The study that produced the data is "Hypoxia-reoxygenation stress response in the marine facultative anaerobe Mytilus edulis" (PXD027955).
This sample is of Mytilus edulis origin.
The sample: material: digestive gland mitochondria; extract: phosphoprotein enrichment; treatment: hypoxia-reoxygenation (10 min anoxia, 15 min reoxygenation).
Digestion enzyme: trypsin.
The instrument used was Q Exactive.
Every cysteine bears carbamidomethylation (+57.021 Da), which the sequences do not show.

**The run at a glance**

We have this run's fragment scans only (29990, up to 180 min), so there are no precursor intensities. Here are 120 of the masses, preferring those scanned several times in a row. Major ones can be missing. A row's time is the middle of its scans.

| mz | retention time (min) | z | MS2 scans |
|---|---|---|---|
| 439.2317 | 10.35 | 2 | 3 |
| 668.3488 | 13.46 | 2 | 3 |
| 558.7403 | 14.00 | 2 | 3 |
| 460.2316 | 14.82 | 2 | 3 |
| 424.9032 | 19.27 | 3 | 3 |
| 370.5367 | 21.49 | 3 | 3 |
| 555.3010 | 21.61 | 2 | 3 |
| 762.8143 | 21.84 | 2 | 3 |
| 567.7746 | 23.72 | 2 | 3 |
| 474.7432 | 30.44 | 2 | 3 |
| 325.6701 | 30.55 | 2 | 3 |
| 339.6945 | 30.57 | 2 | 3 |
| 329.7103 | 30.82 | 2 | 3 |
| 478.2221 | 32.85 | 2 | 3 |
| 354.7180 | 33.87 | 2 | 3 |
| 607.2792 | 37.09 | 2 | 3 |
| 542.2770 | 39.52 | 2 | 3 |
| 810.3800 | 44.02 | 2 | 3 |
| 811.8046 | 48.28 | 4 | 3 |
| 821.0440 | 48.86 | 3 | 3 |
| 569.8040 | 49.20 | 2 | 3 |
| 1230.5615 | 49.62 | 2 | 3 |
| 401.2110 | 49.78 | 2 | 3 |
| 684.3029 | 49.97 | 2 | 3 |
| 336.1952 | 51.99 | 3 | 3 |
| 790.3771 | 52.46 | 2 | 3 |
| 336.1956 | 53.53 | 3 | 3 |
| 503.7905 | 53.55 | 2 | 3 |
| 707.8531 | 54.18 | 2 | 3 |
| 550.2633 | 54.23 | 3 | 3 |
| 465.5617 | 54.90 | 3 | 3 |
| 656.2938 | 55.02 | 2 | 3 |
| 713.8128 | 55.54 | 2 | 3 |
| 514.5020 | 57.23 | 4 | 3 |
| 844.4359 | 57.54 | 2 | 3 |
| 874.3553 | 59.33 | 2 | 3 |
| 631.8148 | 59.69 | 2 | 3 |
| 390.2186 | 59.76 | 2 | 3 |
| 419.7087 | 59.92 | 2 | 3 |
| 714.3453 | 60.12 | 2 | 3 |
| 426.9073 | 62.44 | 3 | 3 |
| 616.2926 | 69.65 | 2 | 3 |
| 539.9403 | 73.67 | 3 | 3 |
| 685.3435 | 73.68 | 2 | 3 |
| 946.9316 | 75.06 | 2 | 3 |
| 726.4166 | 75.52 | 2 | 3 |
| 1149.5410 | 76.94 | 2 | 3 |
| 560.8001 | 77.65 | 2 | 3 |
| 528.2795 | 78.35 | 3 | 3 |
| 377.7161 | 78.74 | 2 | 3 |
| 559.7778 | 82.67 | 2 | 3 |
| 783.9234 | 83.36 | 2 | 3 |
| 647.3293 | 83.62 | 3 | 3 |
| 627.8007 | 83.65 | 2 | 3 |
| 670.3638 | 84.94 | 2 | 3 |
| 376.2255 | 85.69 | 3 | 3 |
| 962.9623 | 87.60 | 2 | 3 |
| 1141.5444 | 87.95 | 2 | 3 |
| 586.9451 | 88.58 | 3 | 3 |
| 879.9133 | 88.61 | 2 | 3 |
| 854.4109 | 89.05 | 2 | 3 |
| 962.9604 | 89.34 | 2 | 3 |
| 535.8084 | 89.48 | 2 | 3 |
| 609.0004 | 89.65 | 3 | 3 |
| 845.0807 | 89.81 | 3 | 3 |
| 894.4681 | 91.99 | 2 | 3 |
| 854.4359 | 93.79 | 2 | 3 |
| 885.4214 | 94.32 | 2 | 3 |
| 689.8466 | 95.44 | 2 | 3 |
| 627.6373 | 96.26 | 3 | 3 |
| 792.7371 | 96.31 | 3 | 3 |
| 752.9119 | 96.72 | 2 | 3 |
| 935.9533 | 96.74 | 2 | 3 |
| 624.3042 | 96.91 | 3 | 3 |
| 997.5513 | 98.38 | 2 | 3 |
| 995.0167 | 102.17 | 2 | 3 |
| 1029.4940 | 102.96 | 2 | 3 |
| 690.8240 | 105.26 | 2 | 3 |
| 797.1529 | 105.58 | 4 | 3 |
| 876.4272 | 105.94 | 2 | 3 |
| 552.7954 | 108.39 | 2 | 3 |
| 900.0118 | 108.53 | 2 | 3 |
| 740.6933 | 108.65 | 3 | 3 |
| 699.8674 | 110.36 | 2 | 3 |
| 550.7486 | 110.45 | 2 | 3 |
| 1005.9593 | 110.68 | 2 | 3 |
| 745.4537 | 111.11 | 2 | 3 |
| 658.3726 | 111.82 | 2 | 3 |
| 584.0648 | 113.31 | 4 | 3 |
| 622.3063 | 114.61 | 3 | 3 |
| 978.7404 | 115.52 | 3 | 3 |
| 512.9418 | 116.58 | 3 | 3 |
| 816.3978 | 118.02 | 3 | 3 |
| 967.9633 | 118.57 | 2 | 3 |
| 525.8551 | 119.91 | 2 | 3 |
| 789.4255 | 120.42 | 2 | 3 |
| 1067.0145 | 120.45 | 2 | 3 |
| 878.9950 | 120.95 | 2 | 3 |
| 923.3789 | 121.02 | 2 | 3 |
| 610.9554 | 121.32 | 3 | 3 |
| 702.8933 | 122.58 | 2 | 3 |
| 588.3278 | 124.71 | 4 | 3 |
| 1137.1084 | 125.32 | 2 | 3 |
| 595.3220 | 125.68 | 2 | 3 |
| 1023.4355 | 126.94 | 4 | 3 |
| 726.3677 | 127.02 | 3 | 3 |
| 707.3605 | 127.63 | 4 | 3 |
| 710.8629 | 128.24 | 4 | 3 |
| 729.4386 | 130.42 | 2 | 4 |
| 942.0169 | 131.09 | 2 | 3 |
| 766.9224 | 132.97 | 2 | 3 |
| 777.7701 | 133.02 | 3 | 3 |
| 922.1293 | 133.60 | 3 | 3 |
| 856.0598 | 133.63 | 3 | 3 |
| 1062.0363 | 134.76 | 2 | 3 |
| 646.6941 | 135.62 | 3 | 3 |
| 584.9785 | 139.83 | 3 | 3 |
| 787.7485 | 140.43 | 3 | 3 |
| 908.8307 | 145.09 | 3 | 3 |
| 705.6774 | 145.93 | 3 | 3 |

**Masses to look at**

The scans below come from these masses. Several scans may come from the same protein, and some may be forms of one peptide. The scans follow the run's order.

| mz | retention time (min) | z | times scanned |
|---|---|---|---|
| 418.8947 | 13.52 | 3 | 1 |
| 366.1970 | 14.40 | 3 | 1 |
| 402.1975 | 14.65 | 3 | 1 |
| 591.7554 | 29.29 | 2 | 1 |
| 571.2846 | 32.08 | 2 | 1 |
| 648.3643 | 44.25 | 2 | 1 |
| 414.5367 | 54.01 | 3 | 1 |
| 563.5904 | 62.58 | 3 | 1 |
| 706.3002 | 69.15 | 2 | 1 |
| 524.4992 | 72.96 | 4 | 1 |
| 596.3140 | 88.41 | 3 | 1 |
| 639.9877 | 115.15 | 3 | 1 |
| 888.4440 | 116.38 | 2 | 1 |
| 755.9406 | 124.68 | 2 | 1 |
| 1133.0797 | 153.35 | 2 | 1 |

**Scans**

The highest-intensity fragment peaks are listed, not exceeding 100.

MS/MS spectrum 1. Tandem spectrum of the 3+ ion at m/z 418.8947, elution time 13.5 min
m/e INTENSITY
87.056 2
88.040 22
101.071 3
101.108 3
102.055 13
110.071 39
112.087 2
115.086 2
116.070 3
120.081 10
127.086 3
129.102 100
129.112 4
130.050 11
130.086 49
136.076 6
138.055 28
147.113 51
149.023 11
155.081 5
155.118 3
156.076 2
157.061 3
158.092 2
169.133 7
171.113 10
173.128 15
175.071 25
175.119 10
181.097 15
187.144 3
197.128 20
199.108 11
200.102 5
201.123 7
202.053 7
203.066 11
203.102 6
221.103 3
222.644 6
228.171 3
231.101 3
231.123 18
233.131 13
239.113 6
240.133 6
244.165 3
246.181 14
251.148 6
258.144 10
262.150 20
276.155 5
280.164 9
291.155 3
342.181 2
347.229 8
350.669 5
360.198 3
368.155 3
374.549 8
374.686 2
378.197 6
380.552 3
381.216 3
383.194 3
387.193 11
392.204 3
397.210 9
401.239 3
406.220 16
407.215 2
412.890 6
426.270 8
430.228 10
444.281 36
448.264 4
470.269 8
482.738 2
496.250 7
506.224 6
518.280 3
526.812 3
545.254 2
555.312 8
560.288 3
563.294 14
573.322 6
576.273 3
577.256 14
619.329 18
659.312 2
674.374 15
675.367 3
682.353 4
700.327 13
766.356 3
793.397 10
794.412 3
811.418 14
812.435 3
Annotated peaks: 147.113 = y1+ | 246.181 = y2+ | 347.229 = y3+ | 444.281 = y4+ | 222.644 = y4++ | 573.322 = y5+ | 674.374 = y6+ | 811.418 = y7+ | 406.220 = y7++ | 470.269 = y8++ | 526.812 = y9++ | 380.552 = y10+++ | 203.066 = b2+ | 291.155 = b5++ | 682.353 = b6+ | 129.102 = y1-H2O+ | 130.086 = y1-NH3+ | 228.171 = y2-H2O+ | 426.270 = y4-H2O+ | 555.312 = y5-H2O+ | 794.412 = y7-NH3+ | 397.210 = y7-H2O++ | 563.294 = b5-H2O+ | 793.397 = b7-H2O+ | 496.250 = b9-H2O++ | 88.040 = a1+ | 175.071 = a2+ | 412.890 = parent-H2O+++ | 171.113 = internal PT-CO | 173.128 = internal SL-CO | 181.097 = internal PT-H2O | 199.108 = internal PT | 201.123 = internal SL | 221.103 = internal HT-H2O | 239.113 = internal HT | 368.155 = internal HTE | 101.108 = immonium K | 102.055 = immonium E | 110.071 = immonium H
Match: DSLKHTEPTVK
Assignment confidence: near certain
From: Thymosin beta (MEDL_22125, A0A8S3RLW7)

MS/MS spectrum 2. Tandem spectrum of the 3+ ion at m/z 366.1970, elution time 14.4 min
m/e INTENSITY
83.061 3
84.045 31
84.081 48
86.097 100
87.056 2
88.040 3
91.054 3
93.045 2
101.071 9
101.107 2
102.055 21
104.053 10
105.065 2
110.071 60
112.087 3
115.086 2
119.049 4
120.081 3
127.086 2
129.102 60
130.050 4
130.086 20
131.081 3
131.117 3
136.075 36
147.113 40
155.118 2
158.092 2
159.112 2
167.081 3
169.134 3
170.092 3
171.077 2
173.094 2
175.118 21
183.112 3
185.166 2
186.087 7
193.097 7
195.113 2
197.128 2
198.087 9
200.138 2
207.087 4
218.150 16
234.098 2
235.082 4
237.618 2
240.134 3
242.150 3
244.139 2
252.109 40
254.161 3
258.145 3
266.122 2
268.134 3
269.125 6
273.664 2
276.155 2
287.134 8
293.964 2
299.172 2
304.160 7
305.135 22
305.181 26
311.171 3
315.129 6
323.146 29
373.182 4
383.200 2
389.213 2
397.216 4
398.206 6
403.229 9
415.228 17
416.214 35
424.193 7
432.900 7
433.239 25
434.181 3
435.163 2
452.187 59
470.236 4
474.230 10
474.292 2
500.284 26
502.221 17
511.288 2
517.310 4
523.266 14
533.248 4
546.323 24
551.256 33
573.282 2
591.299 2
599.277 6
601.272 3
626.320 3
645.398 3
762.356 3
Annotated peaks: 147.113 = y1+ | 218.150 = y2+ | 305.181 = y3+ | 433.239 = y4+ | 546.323 = y5+ | 273.664 = y5++ | 645.398 = y6+ | 252.109 = b2+ | 323.146 = b3+ | 452.187 = b4+ | 551.256 = b5+ | 129.102 = y1-H2O+ | 130.086 = y1-NH3+ | 200.138 = y2-H2O+ | 415.228 = y4-H2O+ | 416.214 = y4-NH3+ | 234.098 = b2-H2O+ | 235.082 = b2-NH3+ | 305.135 = b3-H2O+ | 434.181 = b4-H2O+ | 435.163 = b4-NH3+ | 533.248 = b5-H2O+ | 424.193 = a4+ | 158.092 = internal NA-CO | 186.087 = internal NA | 242.150 = internal LQ | 269.125 = internal QSA-H2O | 287.134 = internal QSA | 315.129 = internal NAE | 84.045 = immonium E-H2O | 84.081 = immonium K-NH3 | 86.097 = immonium L/I | 87.056 = immonium N | 101.071 = immonium Q | 101.107 = immonium K | 102.055 = immonium E | 110.071 = immonium H
Match: HNAEVLQSAK
Assignment confidence: near certain
From: AMPH (MEDL_17398, A0A8S3R7Y7)
Probable co-eluting peptide: SREEPPVER/3 at m/z 366.86, with 175.118 = y1+ | 244.139 = b2+ | 304.160 = y2+ | 373.182 = b3+ | 403.229 = y3+ | 500.284 = y4+ | 502.221 = b4+ | 599.277 = b5+

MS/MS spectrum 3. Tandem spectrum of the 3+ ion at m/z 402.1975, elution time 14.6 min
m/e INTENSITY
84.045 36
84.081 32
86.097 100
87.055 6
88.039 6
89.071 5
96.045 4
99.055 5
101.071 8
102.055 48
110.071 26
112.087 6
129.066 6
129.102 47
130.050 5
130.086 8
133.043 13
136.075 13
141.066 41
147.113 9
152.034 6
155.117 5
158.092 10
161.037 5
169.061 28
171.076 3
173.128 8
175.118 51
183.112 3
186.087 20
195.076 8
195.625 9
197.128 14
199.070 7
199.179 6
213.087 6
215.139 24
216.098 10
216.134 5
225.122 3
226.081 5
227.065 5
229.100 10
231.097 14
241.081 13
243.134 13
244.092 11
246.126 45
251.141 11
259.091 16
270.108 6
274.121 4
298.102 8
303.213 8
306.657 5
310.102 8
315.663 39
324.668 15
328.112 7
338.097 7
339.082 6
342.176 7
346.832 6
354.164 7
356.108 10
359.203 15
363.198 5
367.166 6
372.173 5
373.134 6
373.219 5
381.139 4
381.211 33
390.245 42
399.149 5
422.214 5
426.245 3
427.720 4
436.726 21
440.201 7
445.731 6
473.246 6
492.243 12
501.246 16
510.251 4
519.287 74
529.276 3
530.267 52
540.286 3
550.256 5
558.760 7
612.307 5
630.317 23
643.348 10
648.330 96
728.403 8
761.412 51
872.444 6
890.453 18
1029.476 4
Annotated peaks: 175.118 = y1+ | 303.213 = y2+ | 390.245 = y3+ | 195.625 = y3++ | 519.287 = y4+ | 648.330 = y5+ | 324.668 = y5++ | 761.412 = y6+ | 381.211 = y6++ | 890.453 = y7+ | 445.731 = y7++ | 510.251 = y8++ | 186.087 = b2+ | 373.219 = y3-NH3+ | 251.141 = y4-H2O++ | 630.317 = y5-H2O+ | 315.663 = y5-H2O++ | 872.444 = y7-H2O+ | 436.726 = y7-H2O++ | 501.246 = y8-H2O++ | 558.760 = y9-NH3++ | 169.061 = b2-NH3+ | 298.102 = b3-NH3+ | 158.092 = a2+ | 215.139 = internal EL-CO | 216.098 = internal NE-CO | 216.134 = internal SK | 225.122 = internal EL-H2O | 226.081 = internal NE-H2O | 231.097 = internal EE-CO | 241.081 = internal EE-H2O | 243.134 = internal EL | 244.092 = internal NE | 259.091 = internal EE | 354.164 = internal EEL-H2O | 372.173 = internal EEL | 373.134 = internal NEE | 84.045 = immonium E-H2O | 84.081 = immonium K-NH3 | 86.097 = immonium L/I | 87.055 = immonium N | 102.055 = immonium E | 112.087 = immonium R-NH3
Match: ANEELEESKR
Assignment confidence: near certain
From: AMPH (MEDL_17398, A0A8S3R7Y7)

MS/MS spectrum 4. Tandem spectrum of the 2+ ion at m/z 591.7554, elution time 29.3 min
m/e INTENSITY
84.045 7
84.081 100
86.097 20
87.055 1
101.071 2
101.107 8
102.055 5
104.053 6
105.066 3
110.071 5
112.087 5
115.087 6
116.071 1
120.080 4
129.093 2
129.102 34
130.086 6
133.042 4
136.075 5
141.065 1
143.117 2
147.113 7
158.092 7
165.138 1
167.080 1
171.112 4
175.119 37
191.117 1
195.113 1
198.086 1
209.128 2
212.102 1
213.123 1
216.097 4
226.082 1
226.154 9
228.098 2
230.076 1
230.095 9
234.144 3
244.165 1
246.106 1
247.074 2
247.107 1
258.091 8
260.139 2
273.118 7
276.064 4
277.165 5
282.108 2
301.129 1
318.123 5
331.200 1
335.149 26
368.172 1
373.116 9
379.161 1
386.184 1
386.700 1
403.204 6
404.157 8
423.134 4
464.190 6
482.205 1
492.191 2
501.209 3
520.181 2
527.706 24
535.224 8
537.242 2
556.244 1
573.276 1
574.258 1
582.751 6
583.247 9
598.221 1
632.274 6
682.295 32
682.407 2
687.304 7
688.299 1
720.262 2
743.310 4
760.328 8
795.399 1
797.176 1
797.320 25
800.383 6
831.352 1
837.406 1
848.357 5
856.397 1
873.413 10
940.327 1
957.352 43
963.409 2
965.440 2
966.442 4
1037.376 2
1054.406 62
Annotated peaks: 175.119 = y1+ | 335.149 = y2+ | 464.190 = y3+ | 535.224 = y4+ | 682.295 = y5+ | 797.320 = y6+ | 957.352 = y7+ | 1054.406 = y8+ | 527.706 = y8++ | 226.154 = b2+ | 386.184 = b3+ | 501.209 = b4+ | 848.357 = b7+ | 158.092 = y1-NH3+ | 318.123 = y2-NH3+ | 940.327 = y7-NH3+ | 1037.376 = y8-NH3+ | 209.128 = b2-NH3+ | 368.172 = b3-H2O+ | 101.107 = a1+ | 582.751 = parent-H2O++ | 230.095 = internal PC-CO | 258.091 = internal PC | 276.064 = internal CD | 373.116 = internal PCD | 423.134 = internal CDF | 520.181 = internal PCDF | 720.262 = internal PCDFAE | 84.045 = immonium E-H2O | 84.081 = immonium K-NH3 | 102.055 = immonium E | 112.087 = immonium R-NH3 | 120.080 = immonium F | 133.042 = immonium C(cam)
Match: KPCDFAECR
Assignment confidence: near certain
From: Peptidase M60 domain-containing protein (MEDL_24030, A0A8S3RKI2)

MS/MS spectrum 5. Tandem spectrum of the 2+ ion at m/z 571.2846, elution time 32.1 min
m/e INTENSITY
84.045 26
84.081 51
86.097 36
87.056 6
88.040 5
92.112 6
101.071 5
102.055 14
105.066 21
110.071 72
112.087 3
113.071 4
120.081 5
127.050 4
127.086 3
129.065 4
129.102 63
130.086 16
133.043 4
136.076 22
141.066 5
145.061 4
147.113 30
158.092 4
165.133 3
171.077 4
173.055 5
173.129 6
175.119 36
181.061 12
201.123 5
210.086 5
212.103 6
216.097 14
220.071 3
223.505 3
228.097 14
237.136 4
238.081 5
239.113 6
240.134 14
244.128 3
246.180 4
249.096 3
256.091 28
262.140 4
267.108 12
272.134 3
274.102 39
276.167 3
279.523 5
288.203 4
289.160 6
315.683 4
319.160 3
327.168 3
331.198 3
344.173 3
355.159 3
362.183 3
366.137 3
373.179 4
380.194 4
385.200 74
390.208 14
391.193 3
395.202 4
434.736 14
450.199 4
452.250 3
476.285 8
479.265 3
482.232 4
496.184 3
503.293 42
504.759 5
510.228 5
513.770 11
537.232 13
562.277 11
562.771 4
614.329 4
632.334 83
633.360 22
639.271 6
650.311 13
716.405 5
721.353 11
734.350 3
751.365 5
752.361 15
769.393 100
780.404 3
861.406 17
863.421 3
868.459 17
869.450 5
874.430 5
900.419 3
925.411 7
Annotated peaks: 175.119 = y1+ | 289.160 = y2+ | 390.208 = y3+ | 503.293 = y4+ | 632.334 = y5+ | 769.393 = y6+ | 385.200 = y6++ | 868.459 = y7+ | 434.736 = y7++ | 513.770 = y9++ | 173.055 = b2+ | 274.102 = b3+ | 510.228 = b5+ | 639.271 = b6+ | 752.361 = b7+ | 158.092 = y1-NH3+ | 272.134 = y2-NH3+ | 614.329 = y5-H2O+ | 504.759 = y9-H2O++ | 256.091 = b3-H2O+ | 355.159 = b4-H2O+ | 734.350 = b7-H2O+ | 88.040 = a1+ | 145.061 = a2+ | 482.232 = a5+ | 562.277 = parent-H2O++ | 562.771 = parent-NH3++ | 173.129 = internal TV-CO | 201.123 = internal TV | 216.097 = internal TN | 237.136 = internal VH | 239.113 = internal HE-CO | 249.096 = internal HE-H2O | 267.108 = internal HE | 362.183 = internal HEL-H2O | 380.194 = internal HEL | 395.202 = internal GTVH | 84.045 = immonium E-H2O | 86.097 = immonium L/I | 87.056 = immonium N | 102.055 = immonium E | 110.071 = immonium H | 112.087 = immonium R-NH3
Match: DGTVHELTNR
Assignment confidence: near certain
From: Exocyst complex component 7 (MEDL_54941, A0A8S3UAF4)

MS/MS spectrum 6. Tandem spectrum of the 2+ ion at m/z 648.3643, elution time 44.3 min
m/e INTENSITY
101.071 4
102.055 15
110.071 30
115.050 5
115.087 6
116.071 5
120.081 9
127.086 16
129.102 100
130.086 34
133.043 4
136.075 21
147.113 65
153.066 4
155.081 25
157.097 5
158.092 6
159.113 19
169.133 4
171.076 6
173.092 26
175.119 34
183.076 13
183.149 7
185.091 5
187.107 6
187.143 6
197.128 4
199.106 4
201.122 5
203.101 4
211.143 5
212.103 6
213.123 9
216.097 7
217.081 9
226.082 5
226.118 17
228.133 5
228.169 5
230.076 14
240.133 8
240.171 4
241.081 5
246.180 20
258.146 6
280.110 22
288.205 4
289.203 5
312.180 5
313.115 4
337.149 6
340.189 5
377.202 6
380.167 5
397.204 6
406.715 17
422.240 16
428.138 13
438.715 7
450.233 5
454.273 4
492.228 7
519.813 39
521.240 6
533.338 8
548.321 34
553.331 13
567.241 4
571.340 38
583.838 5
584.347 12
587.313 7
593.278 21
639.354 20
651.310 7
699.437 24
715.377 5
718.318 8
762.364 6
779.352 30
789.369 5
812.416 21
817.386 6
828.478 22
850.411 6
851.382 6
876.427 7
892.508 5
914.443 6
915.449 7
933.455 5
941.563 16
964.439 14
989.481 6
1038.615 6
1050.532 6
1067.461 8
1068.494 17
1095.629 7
Annotated peaks: 147.113 = y1+ | 246.180 = y2+ | 571.340 = y5+ | 699.437 = y6+ | 828.478 = y7+ | 941.563 = y8+ | 1038.615 = y9+ | 519.813 = y9++ | 1095.629 = y10+ | 548.321 = y10++ | 583.838 = y11++ | 1050.532 = b10+ | 129.102 = y1-H2O+ | 130.086 = y1-NH3+ | 228.169 = y2-H2O+ | 553.331 = y5-H2O+ | 183.076 = b2-H2O+ | 337.149 = b4-H2O+ | 450.233 = b5-H2O+ | 933.455 = b9-H2O+ | 102.055 = a1+ | 173.092 = a2+ | 639.354 = parent-H2O++ | 226.118 = internal AGP | 397.204 = internal GPLE
Match: EAGPLEKPEVVK
Assignment confidence: near certain
From: 40S ribosomal protein S15 (Q2XSC2)
Probable co-eluting peptide: QNHYISPTSPVNYEHR/3 at m/z 647.98, with 175.119 = y1+ | 380.167 = b3+ | 718.318 = y5+ | 817.386 = y6+ | 914.443 = y7+

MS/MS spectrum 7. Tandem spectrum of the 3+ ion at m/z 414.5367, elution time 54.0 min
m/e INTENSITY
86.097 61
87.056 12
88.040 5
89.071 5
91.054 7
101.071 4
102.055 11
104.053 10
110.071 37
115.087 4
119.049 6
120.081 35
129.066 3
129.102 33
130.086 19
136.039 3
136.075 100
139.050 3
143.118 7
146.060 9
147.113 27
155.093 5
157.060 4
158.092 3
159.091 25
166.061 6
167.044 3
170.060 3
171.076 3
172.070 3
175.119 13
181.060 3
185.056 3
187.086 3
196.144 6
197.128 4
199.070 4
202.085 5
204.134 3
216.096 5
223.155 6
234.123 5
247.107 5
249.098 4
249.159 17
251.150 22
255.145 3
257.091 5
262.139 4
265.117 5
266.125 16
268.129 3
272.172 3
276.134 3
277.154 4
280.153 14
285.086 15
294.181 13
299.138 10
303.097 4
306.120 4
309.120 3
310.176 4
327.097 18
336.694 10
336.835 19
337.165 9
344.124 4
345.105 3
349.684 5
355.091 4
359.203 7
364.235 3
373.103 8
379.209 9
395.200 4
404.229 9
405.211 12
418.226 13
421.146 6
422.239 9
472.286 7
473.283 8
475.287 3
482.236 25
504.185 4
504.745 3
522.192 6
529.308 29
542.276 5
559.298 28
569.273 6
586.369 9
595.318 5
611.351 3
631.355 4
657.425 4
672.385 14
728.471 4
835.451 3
Annotated peaks: 147.113 = y1+ | 294.181 = y2+ | 422.239 = y3+ | 559.298 = y4+ | 280.153 = y4++ | 672.385 = y5+ | 336.694 = y5++ | 835.451 = y6+ | 418.226 = y6++ | 129.102 = y1-H2O+ | 130.086 = y1-NH3+ | 277.154 = y2-NH3+ | 404.229 = y3-H2O+ | 405.211 = y3-NH3+ | 542.276 = y4-NH3+ | 87.056 = a1+ | 216.096 = a2+ | 223.155 = internal LH-CO | 251.150 = internal LH | 266.125 = internal HQ | 276.134 = internal QF | 379.209 = internal LHQ | 86.097 = immonium L/I | 101.071 = immonium Q | 102.055 = immonium E | 110.071 = immonium H | 120.081 = immonium F | 136.075 = immonium Y
Match: NEYYLHQFK
Assignment confidence: near certain
From: SLC3A1 (MEDL_23333, A0A8S3RII7)

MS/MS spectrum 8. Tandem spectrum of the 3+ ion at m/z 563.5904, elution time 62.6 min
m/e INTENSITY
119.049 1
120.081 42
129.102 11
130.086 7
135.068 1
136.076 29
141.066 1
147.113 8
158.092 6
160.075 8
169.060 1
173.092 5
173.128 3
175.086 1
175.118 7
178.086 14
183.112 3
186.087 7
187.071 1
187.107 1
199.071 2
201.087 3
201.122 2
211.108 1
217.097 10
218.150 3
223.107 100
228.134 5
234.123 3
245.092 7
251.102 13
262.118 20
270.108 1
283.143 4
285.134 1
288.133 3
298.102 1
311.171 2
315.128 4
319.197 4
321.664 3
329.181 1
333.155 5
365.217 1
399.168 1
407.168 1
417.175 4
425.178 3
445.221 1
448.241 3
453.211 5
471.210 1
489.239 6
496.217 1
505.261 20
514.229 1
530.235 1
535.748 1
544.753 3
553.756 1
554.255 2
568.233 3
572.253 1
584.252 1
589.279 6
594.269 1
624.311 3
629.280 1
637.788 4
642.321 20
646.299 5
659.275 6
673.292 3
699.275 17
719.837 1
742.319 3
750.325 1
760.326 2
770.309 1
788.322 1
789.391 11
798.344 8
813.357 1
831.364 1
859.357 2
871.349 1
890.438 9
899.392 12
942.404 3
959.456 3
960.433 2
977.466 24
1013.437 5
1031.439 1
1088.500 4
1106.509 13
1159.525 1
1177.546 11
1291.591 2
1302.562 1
Annotated peaks: 147.113 = y1+ | 218.150 = y2+ | 319.197 = y3+ | 448.241 = y4+ | 505.261 = y5+ | 642.321 = y6+ | 321.664 = y6++ | 789.391 = y7+ | 890.438 = y8+ | 977.466 = y9+ | 489.239 = y9++ | 1106.509 = y10+ | 553.756 = y10++ | 1177.546 = y11+ | 589.279 = y11++ | 1291.591 = y12+ | 646.299 = y12++ | 719.837 = y13++ | 251.102 = b2+ | 129.102 = y1-H2O+ | 130.086 = y1-NH3+ | 201.122 = y2-NH3+ | 624.311 = y6-H2O+ | 959.456 = y9-H2O+ | 960.433 = y9-NH3+ | 1088.500 = y10-H2O+ | 544.753 = y10-H2O++ | 1159.525 = y11-H2O+ | 637.788 = y12-NH3++ | 223.107 = a2+ | 158.092 = internal NA-CO | 169.060 = internal GE-H2O | 173.092 = internal TA | 186.087 = internal NA | 187.071 = internal GE | 201.087 = internal AE | 234.123 = internal FN-CO | 262.118 = internal FN | 285.134 = internal FH | 315.128 = internal NAE | 333.155 = internal FNA | 425.178 = internal HGET | 496.217 = internal YFNA | 120.081 = immonium F | 136.076 = immonium Y
Match: SYFNAESTFHGETAK
Assignment confidence: near certain
From: AMPH (MEDL_17398, A0A8S3R7Y7)

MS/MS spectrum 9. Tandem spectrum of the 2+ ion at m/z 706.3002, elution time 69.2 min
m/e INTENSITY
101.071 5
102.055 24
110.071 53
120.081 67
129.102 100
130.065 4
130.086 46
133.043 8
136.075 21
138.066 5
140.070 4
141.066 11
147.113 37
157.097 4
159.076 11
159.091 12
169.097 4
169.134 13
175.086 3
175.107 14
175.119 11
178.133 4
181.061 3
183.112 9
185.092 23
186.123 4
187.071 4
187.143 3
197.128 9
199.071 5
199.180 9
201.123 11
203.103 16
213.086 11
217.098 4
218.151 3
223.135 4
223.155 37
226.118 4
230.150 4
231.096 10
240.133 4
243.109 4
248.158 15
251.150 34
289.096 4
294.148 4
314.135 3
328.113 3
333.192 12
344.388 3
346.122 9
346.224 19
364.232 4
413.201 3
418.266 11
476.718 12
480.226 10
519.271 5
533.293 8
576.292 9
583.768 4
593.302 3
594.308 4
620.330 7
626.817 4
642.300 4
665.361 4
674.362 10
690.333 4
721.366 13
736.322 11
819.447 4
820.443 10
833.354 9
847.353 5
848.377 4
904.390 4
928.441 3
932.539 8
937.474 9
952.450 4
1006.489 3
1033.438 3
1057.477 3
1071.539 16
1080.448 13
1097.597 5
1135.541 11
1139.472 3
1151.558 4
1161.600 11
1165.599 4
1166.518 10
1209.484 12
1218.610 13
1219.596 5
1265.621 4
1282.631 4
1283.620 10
Annotated peaks: 147.113 = y1+ | 333.192 = y2+ | 519.271 = y3+ | 576.292 = y4+ | 736.322 = y5+ | 1080.448 = y8+ | 203.103 = b2+ | 129.102 = y1-H2O+ | 130.086 = y1-NH3+ | 847.353 = y6-NH3+ | 185.092 = b2-H2O+ | 314.135 = b3-H2O+ | 175.107 = a2+ | 328.113 = internal ESE-H2O | 346.122 = internal ESE | 101.071 = immonium Q | 102.055 = immonium E | 133.043 = immonium C(cam) | 159.091 = immonium W
Match: TTESEQCGWWK
Assignment confidence: near certain
From: FMR (MEDL_32711, A0A8S3SMA3)

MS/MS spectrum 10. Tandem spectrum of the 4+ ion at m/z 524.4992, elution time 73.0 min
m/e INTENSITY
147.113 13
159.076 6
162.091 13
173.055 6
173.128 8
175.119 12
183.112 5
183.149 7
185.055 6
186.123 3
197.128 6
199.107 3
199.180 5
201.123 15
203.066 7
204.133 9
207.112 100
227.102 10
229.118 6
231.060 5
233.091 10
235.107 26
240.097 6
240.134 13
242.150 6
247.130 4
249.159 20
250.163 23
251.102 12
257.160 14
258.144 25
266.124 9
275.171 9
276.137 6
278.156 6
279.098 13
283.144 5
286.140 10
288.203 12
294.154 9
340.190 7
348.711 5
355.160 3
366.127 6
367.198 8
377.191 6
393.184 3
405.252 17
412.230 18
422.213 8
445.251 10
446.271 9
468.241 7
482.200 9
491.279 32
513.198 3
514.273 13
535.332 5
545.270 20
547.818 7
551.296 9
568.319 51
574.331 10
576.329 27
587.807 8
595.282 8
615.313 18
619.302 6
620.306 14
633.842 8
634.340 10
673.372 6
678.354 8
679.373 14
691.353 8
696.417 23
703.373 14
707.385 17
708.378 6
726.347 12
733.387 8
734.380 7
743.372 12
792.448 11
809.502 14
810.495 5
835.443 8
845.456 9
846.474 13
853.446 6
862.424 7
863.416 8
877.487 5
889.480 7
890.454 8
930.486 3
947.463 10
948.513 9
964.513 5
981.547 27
Annotated peaks: 147.113 = y1+ | 275.171 = y2+ | 412.230 = y3+ | 568.319 = y5+ | 696.417 = y6+ | 348.711 = y6++ | 809.502 = y7+ | 405.252 = y7++ | 981.547 = y9+ | 491.279 = y9++ | 547.818 = y10++ | 576.329 = y11++ | 633.842 = y12++ | 691.353 = y13++ | 235.107 = b2+ | 513.198 = b4+ | 257.160 = y2-H2O+ | 258.144 = y2-NH3+ | 551.296 = y5-NH3+ | 964.513 = y9-NH3+ | 207.112 = a2+ | 286.140 = internal DGI | 294.154 = internal GVH | 366.127 = internal YDS | 422.213 = internal GVHQ | 634.340 = y12++ isotope
Match: SFYDSNDDGIGDLKGVHQK
Assignment confidence: near certain
From: SLC3A1 (MEDL_23333, A0A8S3RII7)

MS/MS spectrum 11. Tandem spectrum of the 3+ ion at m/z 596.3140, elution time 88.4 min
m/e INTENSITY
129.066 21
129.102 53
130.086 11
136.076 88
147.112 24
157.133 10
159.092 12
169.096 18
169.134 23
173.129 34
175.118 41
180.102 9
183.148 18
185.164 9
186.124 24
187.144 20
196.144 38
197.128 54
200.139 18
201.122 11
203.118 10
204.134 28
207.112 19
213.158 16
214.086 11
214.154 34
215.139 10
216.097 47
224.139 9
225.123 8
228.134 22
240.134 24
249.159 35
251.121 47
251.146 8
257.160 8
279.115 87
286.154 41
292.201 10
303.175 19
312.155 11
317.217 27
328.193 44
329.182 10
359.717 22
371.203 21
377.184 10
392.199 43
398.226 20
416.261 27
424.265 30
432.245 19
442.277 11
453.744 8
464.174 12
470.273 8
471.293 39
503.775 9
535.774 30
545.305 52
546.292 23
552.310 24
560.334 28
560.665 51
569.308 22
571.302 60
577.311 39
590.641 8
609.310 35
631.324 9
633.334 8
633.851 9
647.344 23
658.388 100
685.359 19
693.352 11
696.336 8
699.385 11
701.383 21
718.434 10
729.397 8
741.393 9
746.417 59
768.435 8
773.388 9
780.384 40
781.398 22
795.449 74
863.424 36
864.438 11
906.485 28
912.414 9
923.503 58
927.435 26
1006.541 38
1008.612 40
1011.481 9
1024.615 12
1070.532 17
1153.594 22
Annotated peaks: 175.118 = y1+ | 303.175 = y2+ | 416.261 = y3+ | 545.305 = y4+ | 658.388 = y5+ | 795.449 = y6+ | 398.226 = y6++ | 923.503 = y7+ | 1070.532 = y8+ | 535.774 = y8++ | 609.310 = y9++ | 773.388 = y12++ | 864.438 = b7+ | 286.154 = y2-NH3+ | 906.485 = y7-NH3+ | 453.744 = y7-NH3++ | 1006.541 = y8-CH4SO+ | 503.775 = y8-CH4SO++ | 577.311 = y9-CH4SO++ | 741.393 = y12-CH4SO++ | 224.139 = b2-H2O+ | 225.123 = b2-NH3+ | 552.310 = b5-H2O+ | 699.385 = b6-H2O+ | 214.154 = a2+ | 590.641 = parent-NH3+++ | 329.182 = internal LTN
Match: QLTNLFM[Oxidation]QHLEIQR
Assignment confidence: near certain
From: Peptidase M60 domain-containing protein (MEDL_24030, A0A8S3RKI2)
Probable co-eluting peptide: ARPVM[Oxidation]PLPVDILPVQK/3 at m/z 597.02, with 147.112 = y1+ | 424.265 = b4+ | 471.293 = y4+ | 571.302 = b5+ | 1008.612 = y9+

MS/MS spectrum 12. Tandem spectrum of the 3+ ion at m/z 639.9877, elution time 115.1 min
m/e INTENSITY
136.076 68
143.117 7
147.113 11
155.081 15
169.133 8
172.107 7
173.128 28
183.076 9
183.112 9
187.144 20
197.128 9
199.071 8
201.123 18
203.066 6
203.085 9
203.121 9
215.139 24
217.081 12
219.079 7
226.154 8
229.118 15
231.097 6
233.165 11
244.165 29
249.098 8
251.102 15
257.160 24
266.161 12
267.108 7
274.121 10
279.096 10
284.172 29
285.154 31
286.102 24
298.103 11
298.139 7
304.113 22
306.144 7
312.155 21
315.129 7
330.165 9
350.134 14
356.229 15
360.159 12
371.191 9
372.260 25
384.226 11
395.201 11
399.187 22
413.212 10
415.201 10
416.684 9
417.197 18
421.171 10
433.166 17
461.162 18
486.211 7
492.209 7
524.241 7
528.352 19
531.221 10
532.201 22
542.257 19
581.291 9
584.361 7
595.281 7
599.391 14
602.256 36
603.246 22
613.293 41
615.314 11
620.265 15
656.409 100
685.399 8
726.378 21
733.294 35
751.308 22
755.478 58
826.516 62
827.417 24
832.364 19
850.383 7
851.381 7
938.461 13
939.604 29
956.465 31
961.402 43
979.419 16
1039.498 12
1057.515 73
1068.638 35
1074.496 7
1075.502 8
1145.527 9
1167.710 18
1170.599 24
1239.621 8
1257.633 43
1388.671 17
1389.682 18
Annotated peaks: 147.113 = y1+ | 284.172 = y2+ | 413.212 = y3+ | 542.257 = y4+ | 613.293 = y5+ | 726.378 = y6+ | 827.417 = y7+ | 956.465 = y8+ | 1057.515 = y9+ | 1170.599 = y10+ | 1257.633 = y11+ | 1388.671 = y12+ | 201.123 = b2+ | 417.197 = b4+ | 266.161 = y2-H2O+ | 395.201 = y3-H2O+ | 524.241 = y4-H2O+ | 595.281 = y5-H2O+ | 938.461 = y8-H2O+ | 1039.498 = y9-H2O+ | 1239.621 = y11-H2O+ | 183.112 = b2-H2O+ | 298.139 = b3-H2O+ | 399.187 = b4-H2O+ | 173.128 = a2+ | 286.102 = internal SDT-H2O | 304.113 = internal SDT | 312.155 = internal DTL-H2O | 330.165 = internal DTL | 1389.682 = y12+ isotope
Match: LSDTLMSITETLAEEHK
Assignment confidence: near certain
From: AMPH (MEDL_17398, A0A8S3R7Y7)

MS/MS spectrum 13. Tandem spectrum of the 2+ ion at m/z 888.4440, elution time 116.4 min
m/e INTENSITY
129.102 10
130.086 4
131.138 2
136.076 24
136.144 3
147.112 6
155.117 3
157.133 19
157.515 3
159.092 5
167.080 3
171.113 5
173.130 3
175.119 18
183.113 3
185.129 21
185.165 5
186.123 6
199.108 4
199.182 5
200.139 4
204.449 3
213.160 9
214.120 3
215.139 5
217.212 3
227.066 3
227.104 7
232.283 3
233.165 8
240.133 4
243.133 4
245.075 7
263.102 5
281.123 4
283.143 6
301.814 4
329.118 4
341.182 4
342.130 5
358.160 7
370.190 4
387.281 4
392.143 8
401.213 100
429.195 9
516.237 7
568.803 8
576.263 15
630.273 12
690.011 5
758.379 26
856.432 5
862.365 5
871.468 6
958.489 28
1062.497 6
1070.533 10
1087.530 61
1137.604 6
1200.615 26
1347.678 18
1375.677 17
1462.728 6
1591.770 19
Annotated peaks: 175.119 = y1+ | 401.213 = y3+ | 516.237 = y4+ | 630.273 = y5+ | 758.379 = y6+ | 871.468 = y7+ | 958.489 = y8+ | 1087.530 = y9+ | 1200.615 = y10+ | 1347.678 = y11+ | 1462.728 = y12+ | 1591.770 = y13+ | 185.129 = b2+ | 429.195 = b4+ | 576.263 = b5+ | 1375.677 = b12+ | 157.133 = a2+ | 199.108 = internal PE-CO | 215.139 = internal LE-CO | 227.066 = internal ED-H2O | 227.104 = internal PE | 243.133 = internal LE | 245.075 = internal ED | 263.102 = internal DF | 342.130 = internal DPE | 358.160 = internal LED | 392.143 = internal EDF
Match: ALEDFIESIKNDPER
Assignment confidence: near certain
From: Exocyst complex component 7 (MEDL_54941, A0A8S3UAF4)

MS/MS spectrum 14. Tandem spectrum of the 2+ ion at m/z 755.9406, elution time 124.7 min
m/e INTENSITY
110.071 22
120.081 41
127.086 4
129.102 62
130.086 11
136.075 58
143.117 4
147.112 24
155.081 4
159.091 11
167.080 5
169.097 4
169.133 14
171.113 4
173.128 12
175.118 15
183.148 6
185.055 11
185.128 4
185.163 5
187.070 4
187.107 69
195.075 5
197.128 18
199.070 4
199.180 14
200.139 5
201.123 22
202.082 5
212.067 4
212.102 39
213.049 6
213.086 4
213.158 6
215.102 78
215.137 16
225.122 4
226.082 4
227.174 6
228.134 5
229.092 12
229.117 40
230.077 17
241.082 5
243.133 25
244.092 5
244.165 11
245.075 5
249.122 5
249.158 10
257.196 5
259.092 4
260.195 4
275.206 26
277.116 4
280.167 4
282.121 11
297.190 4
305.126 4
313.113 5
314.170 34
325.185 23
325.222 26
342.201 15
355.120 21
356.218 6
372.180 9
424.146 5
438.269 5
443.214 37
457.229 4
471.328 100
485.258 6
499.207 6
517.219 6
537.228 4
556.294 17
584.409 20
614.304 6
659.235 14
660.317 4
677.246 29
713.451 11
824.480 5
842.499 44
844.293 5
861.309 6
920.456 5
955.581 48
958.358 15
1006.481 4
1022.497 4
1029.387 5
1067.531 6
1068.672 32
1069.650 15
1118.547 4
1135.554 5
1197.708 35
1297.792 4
Annotated peaks: 147.112 = y1+ | 275.206 = y2+ | 471.328 = y4+ | 584.409 = y5+ | 713.451 = y6+ | 842.499 = y7+ | 955.581 = y8+ | 1068.672 = y9+ | 1197.708 = y10+ | 215.102 = b2+ | 314.170 = b3+ | 443.214 = b4+ | 556.294 = b5+ | 129.102 = y1-H2O+ | 130.086 = y1-NH3+ | 257.196 = y2-H2O+ | 824.480 = y7-H2O+ | 187.107 = a2+ | 325.222 = internal PVK | 342.201 = internal VEL | 356.218 = internal ELL | 485.258 = internal ELLE
Match: DVVELLEEIPVKK
Assignment confidence: near certain
From: Peptidase M60 domain-containing protein (MEDL_24030, A0A8S3RKI2)

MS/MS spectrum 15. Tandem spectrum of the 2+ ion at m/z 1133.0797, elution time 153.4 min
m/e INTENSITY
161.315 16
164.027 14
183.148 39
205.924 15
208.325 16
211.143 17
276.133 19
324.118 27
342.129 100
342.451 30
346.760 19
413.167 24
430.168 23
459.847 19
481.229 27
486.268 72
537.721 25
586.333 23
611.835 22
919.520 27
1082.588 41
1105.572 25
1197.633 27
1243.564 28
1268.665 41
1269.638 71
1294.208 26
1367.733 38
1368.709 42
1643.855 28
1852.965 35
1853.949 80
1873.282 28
Annotated peaks: 919.520 = y8+ | 1082.588 = y9+ | 1197.633 = y10+ | 1268.665 = y11+ | 1367.733 = y12+ | 1852.965 = y16+ | 342.129 = b3+ | 413.167 = b4+ | 324.118 = b3-H2O+ | 486.268 = internal PIFQ
Match: DPEAPIFQVADYGLVQDLFK
Assignment confidence: very likely
From: Electron transfer flavoprotein subunit alpha (MEDL_4567, A0A8S3Q4T4)

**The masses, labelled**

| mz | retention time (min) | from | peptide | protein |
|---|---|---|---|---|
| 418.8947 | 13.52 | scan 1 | DSLKHTEPTVK | Thymosin beta (A0A8S3RLW7) |
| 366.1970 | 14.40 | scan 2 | HNAEVLQSAK | AMPH (A0A8S3R7Y7) |
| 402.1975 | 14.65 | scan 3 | ANEELEESKR | AMPH (A0A8S3R7Y7) |
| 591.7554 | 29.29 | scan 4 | KPCDFAECR | Peptidase M60 domain-containing protein (A0A8S3RKI2) |
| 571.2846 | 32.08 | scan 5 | DGTVHELTNR | Exocyst complex component 7 (A0A8S3UAF4) |
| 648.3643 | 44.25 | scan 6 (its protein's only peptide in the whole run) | EAGPLEKPEVVK | 40S ribosomal protein S15 (Q2XSC2) (rests on one peptide) |
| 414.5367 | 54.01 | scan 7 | NEYYLHQFK | SLC3A1 (A0A8S3RII7) |
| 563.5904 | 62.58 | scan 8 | SYFNAESTFHGETAK | AMPH (A0A8S3R7Y7) |
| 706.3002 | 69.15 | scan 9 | TTESEQCGWWK | FMR (A0A8S3SMA3) |
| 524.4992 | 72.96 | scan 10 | SFYDSNDDGIGDLKGVHQK | SLC3A1 (A0A8S3RII7) |
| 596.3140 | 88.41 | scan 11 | QLTNLFM[Oxidation]QHLEIQR | Peptidase M60 domain-containing protein (A0A8S3RKI2) |
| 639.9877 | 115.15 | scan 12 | LSDTLMSITETLAEEHK | AMPH (A0A8S3R7Y7) |
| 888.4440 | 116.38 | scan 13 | ALEDFIESIKNDPER | Exocyst complex component 7 (A0A8S3UAF4) |
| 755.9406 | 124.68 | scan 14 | DVVELLEEIPVKK | Peptidase M60 domain-containing protein (A0A8S3RKI2) |
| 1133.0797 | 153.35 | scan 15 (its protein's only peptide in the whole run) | DPEAPIFQVADYGLVQDLFK | Electron transfer flavoprotein subunit alpha (A0A8S3Q4T4) (rests on one peptide) |

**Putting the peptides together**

- Scans 2, 3, 8 and 12: 4 peptides of AMPH (MEDL_17398, A0A8S3R7Y7). These scans cover residues 79-88, 98-107 and 137-168 of its 539 residues.
- Scans 4, 11 and 14: 3 peptides of Peptidase M60 domain-containing protein (MEDL_24030, A0A8S3RKI2). These scans cover residues 129-141, 198-211 and 227-235 of its 1157 residues.
- Scans 5 and 13: 2 peptides of Exocyst complex component 7 (MEDL_54941, A0A8S3UAF4). These scans cover residues 411-425 and 431-440 of its 689 residues.
- Scans 7 and 10: 2 peptides of SLC3A1 (MEDL_23333, A0A8S3RII7). These scans cover residues 119-137 and 252-260 of its 623 residues.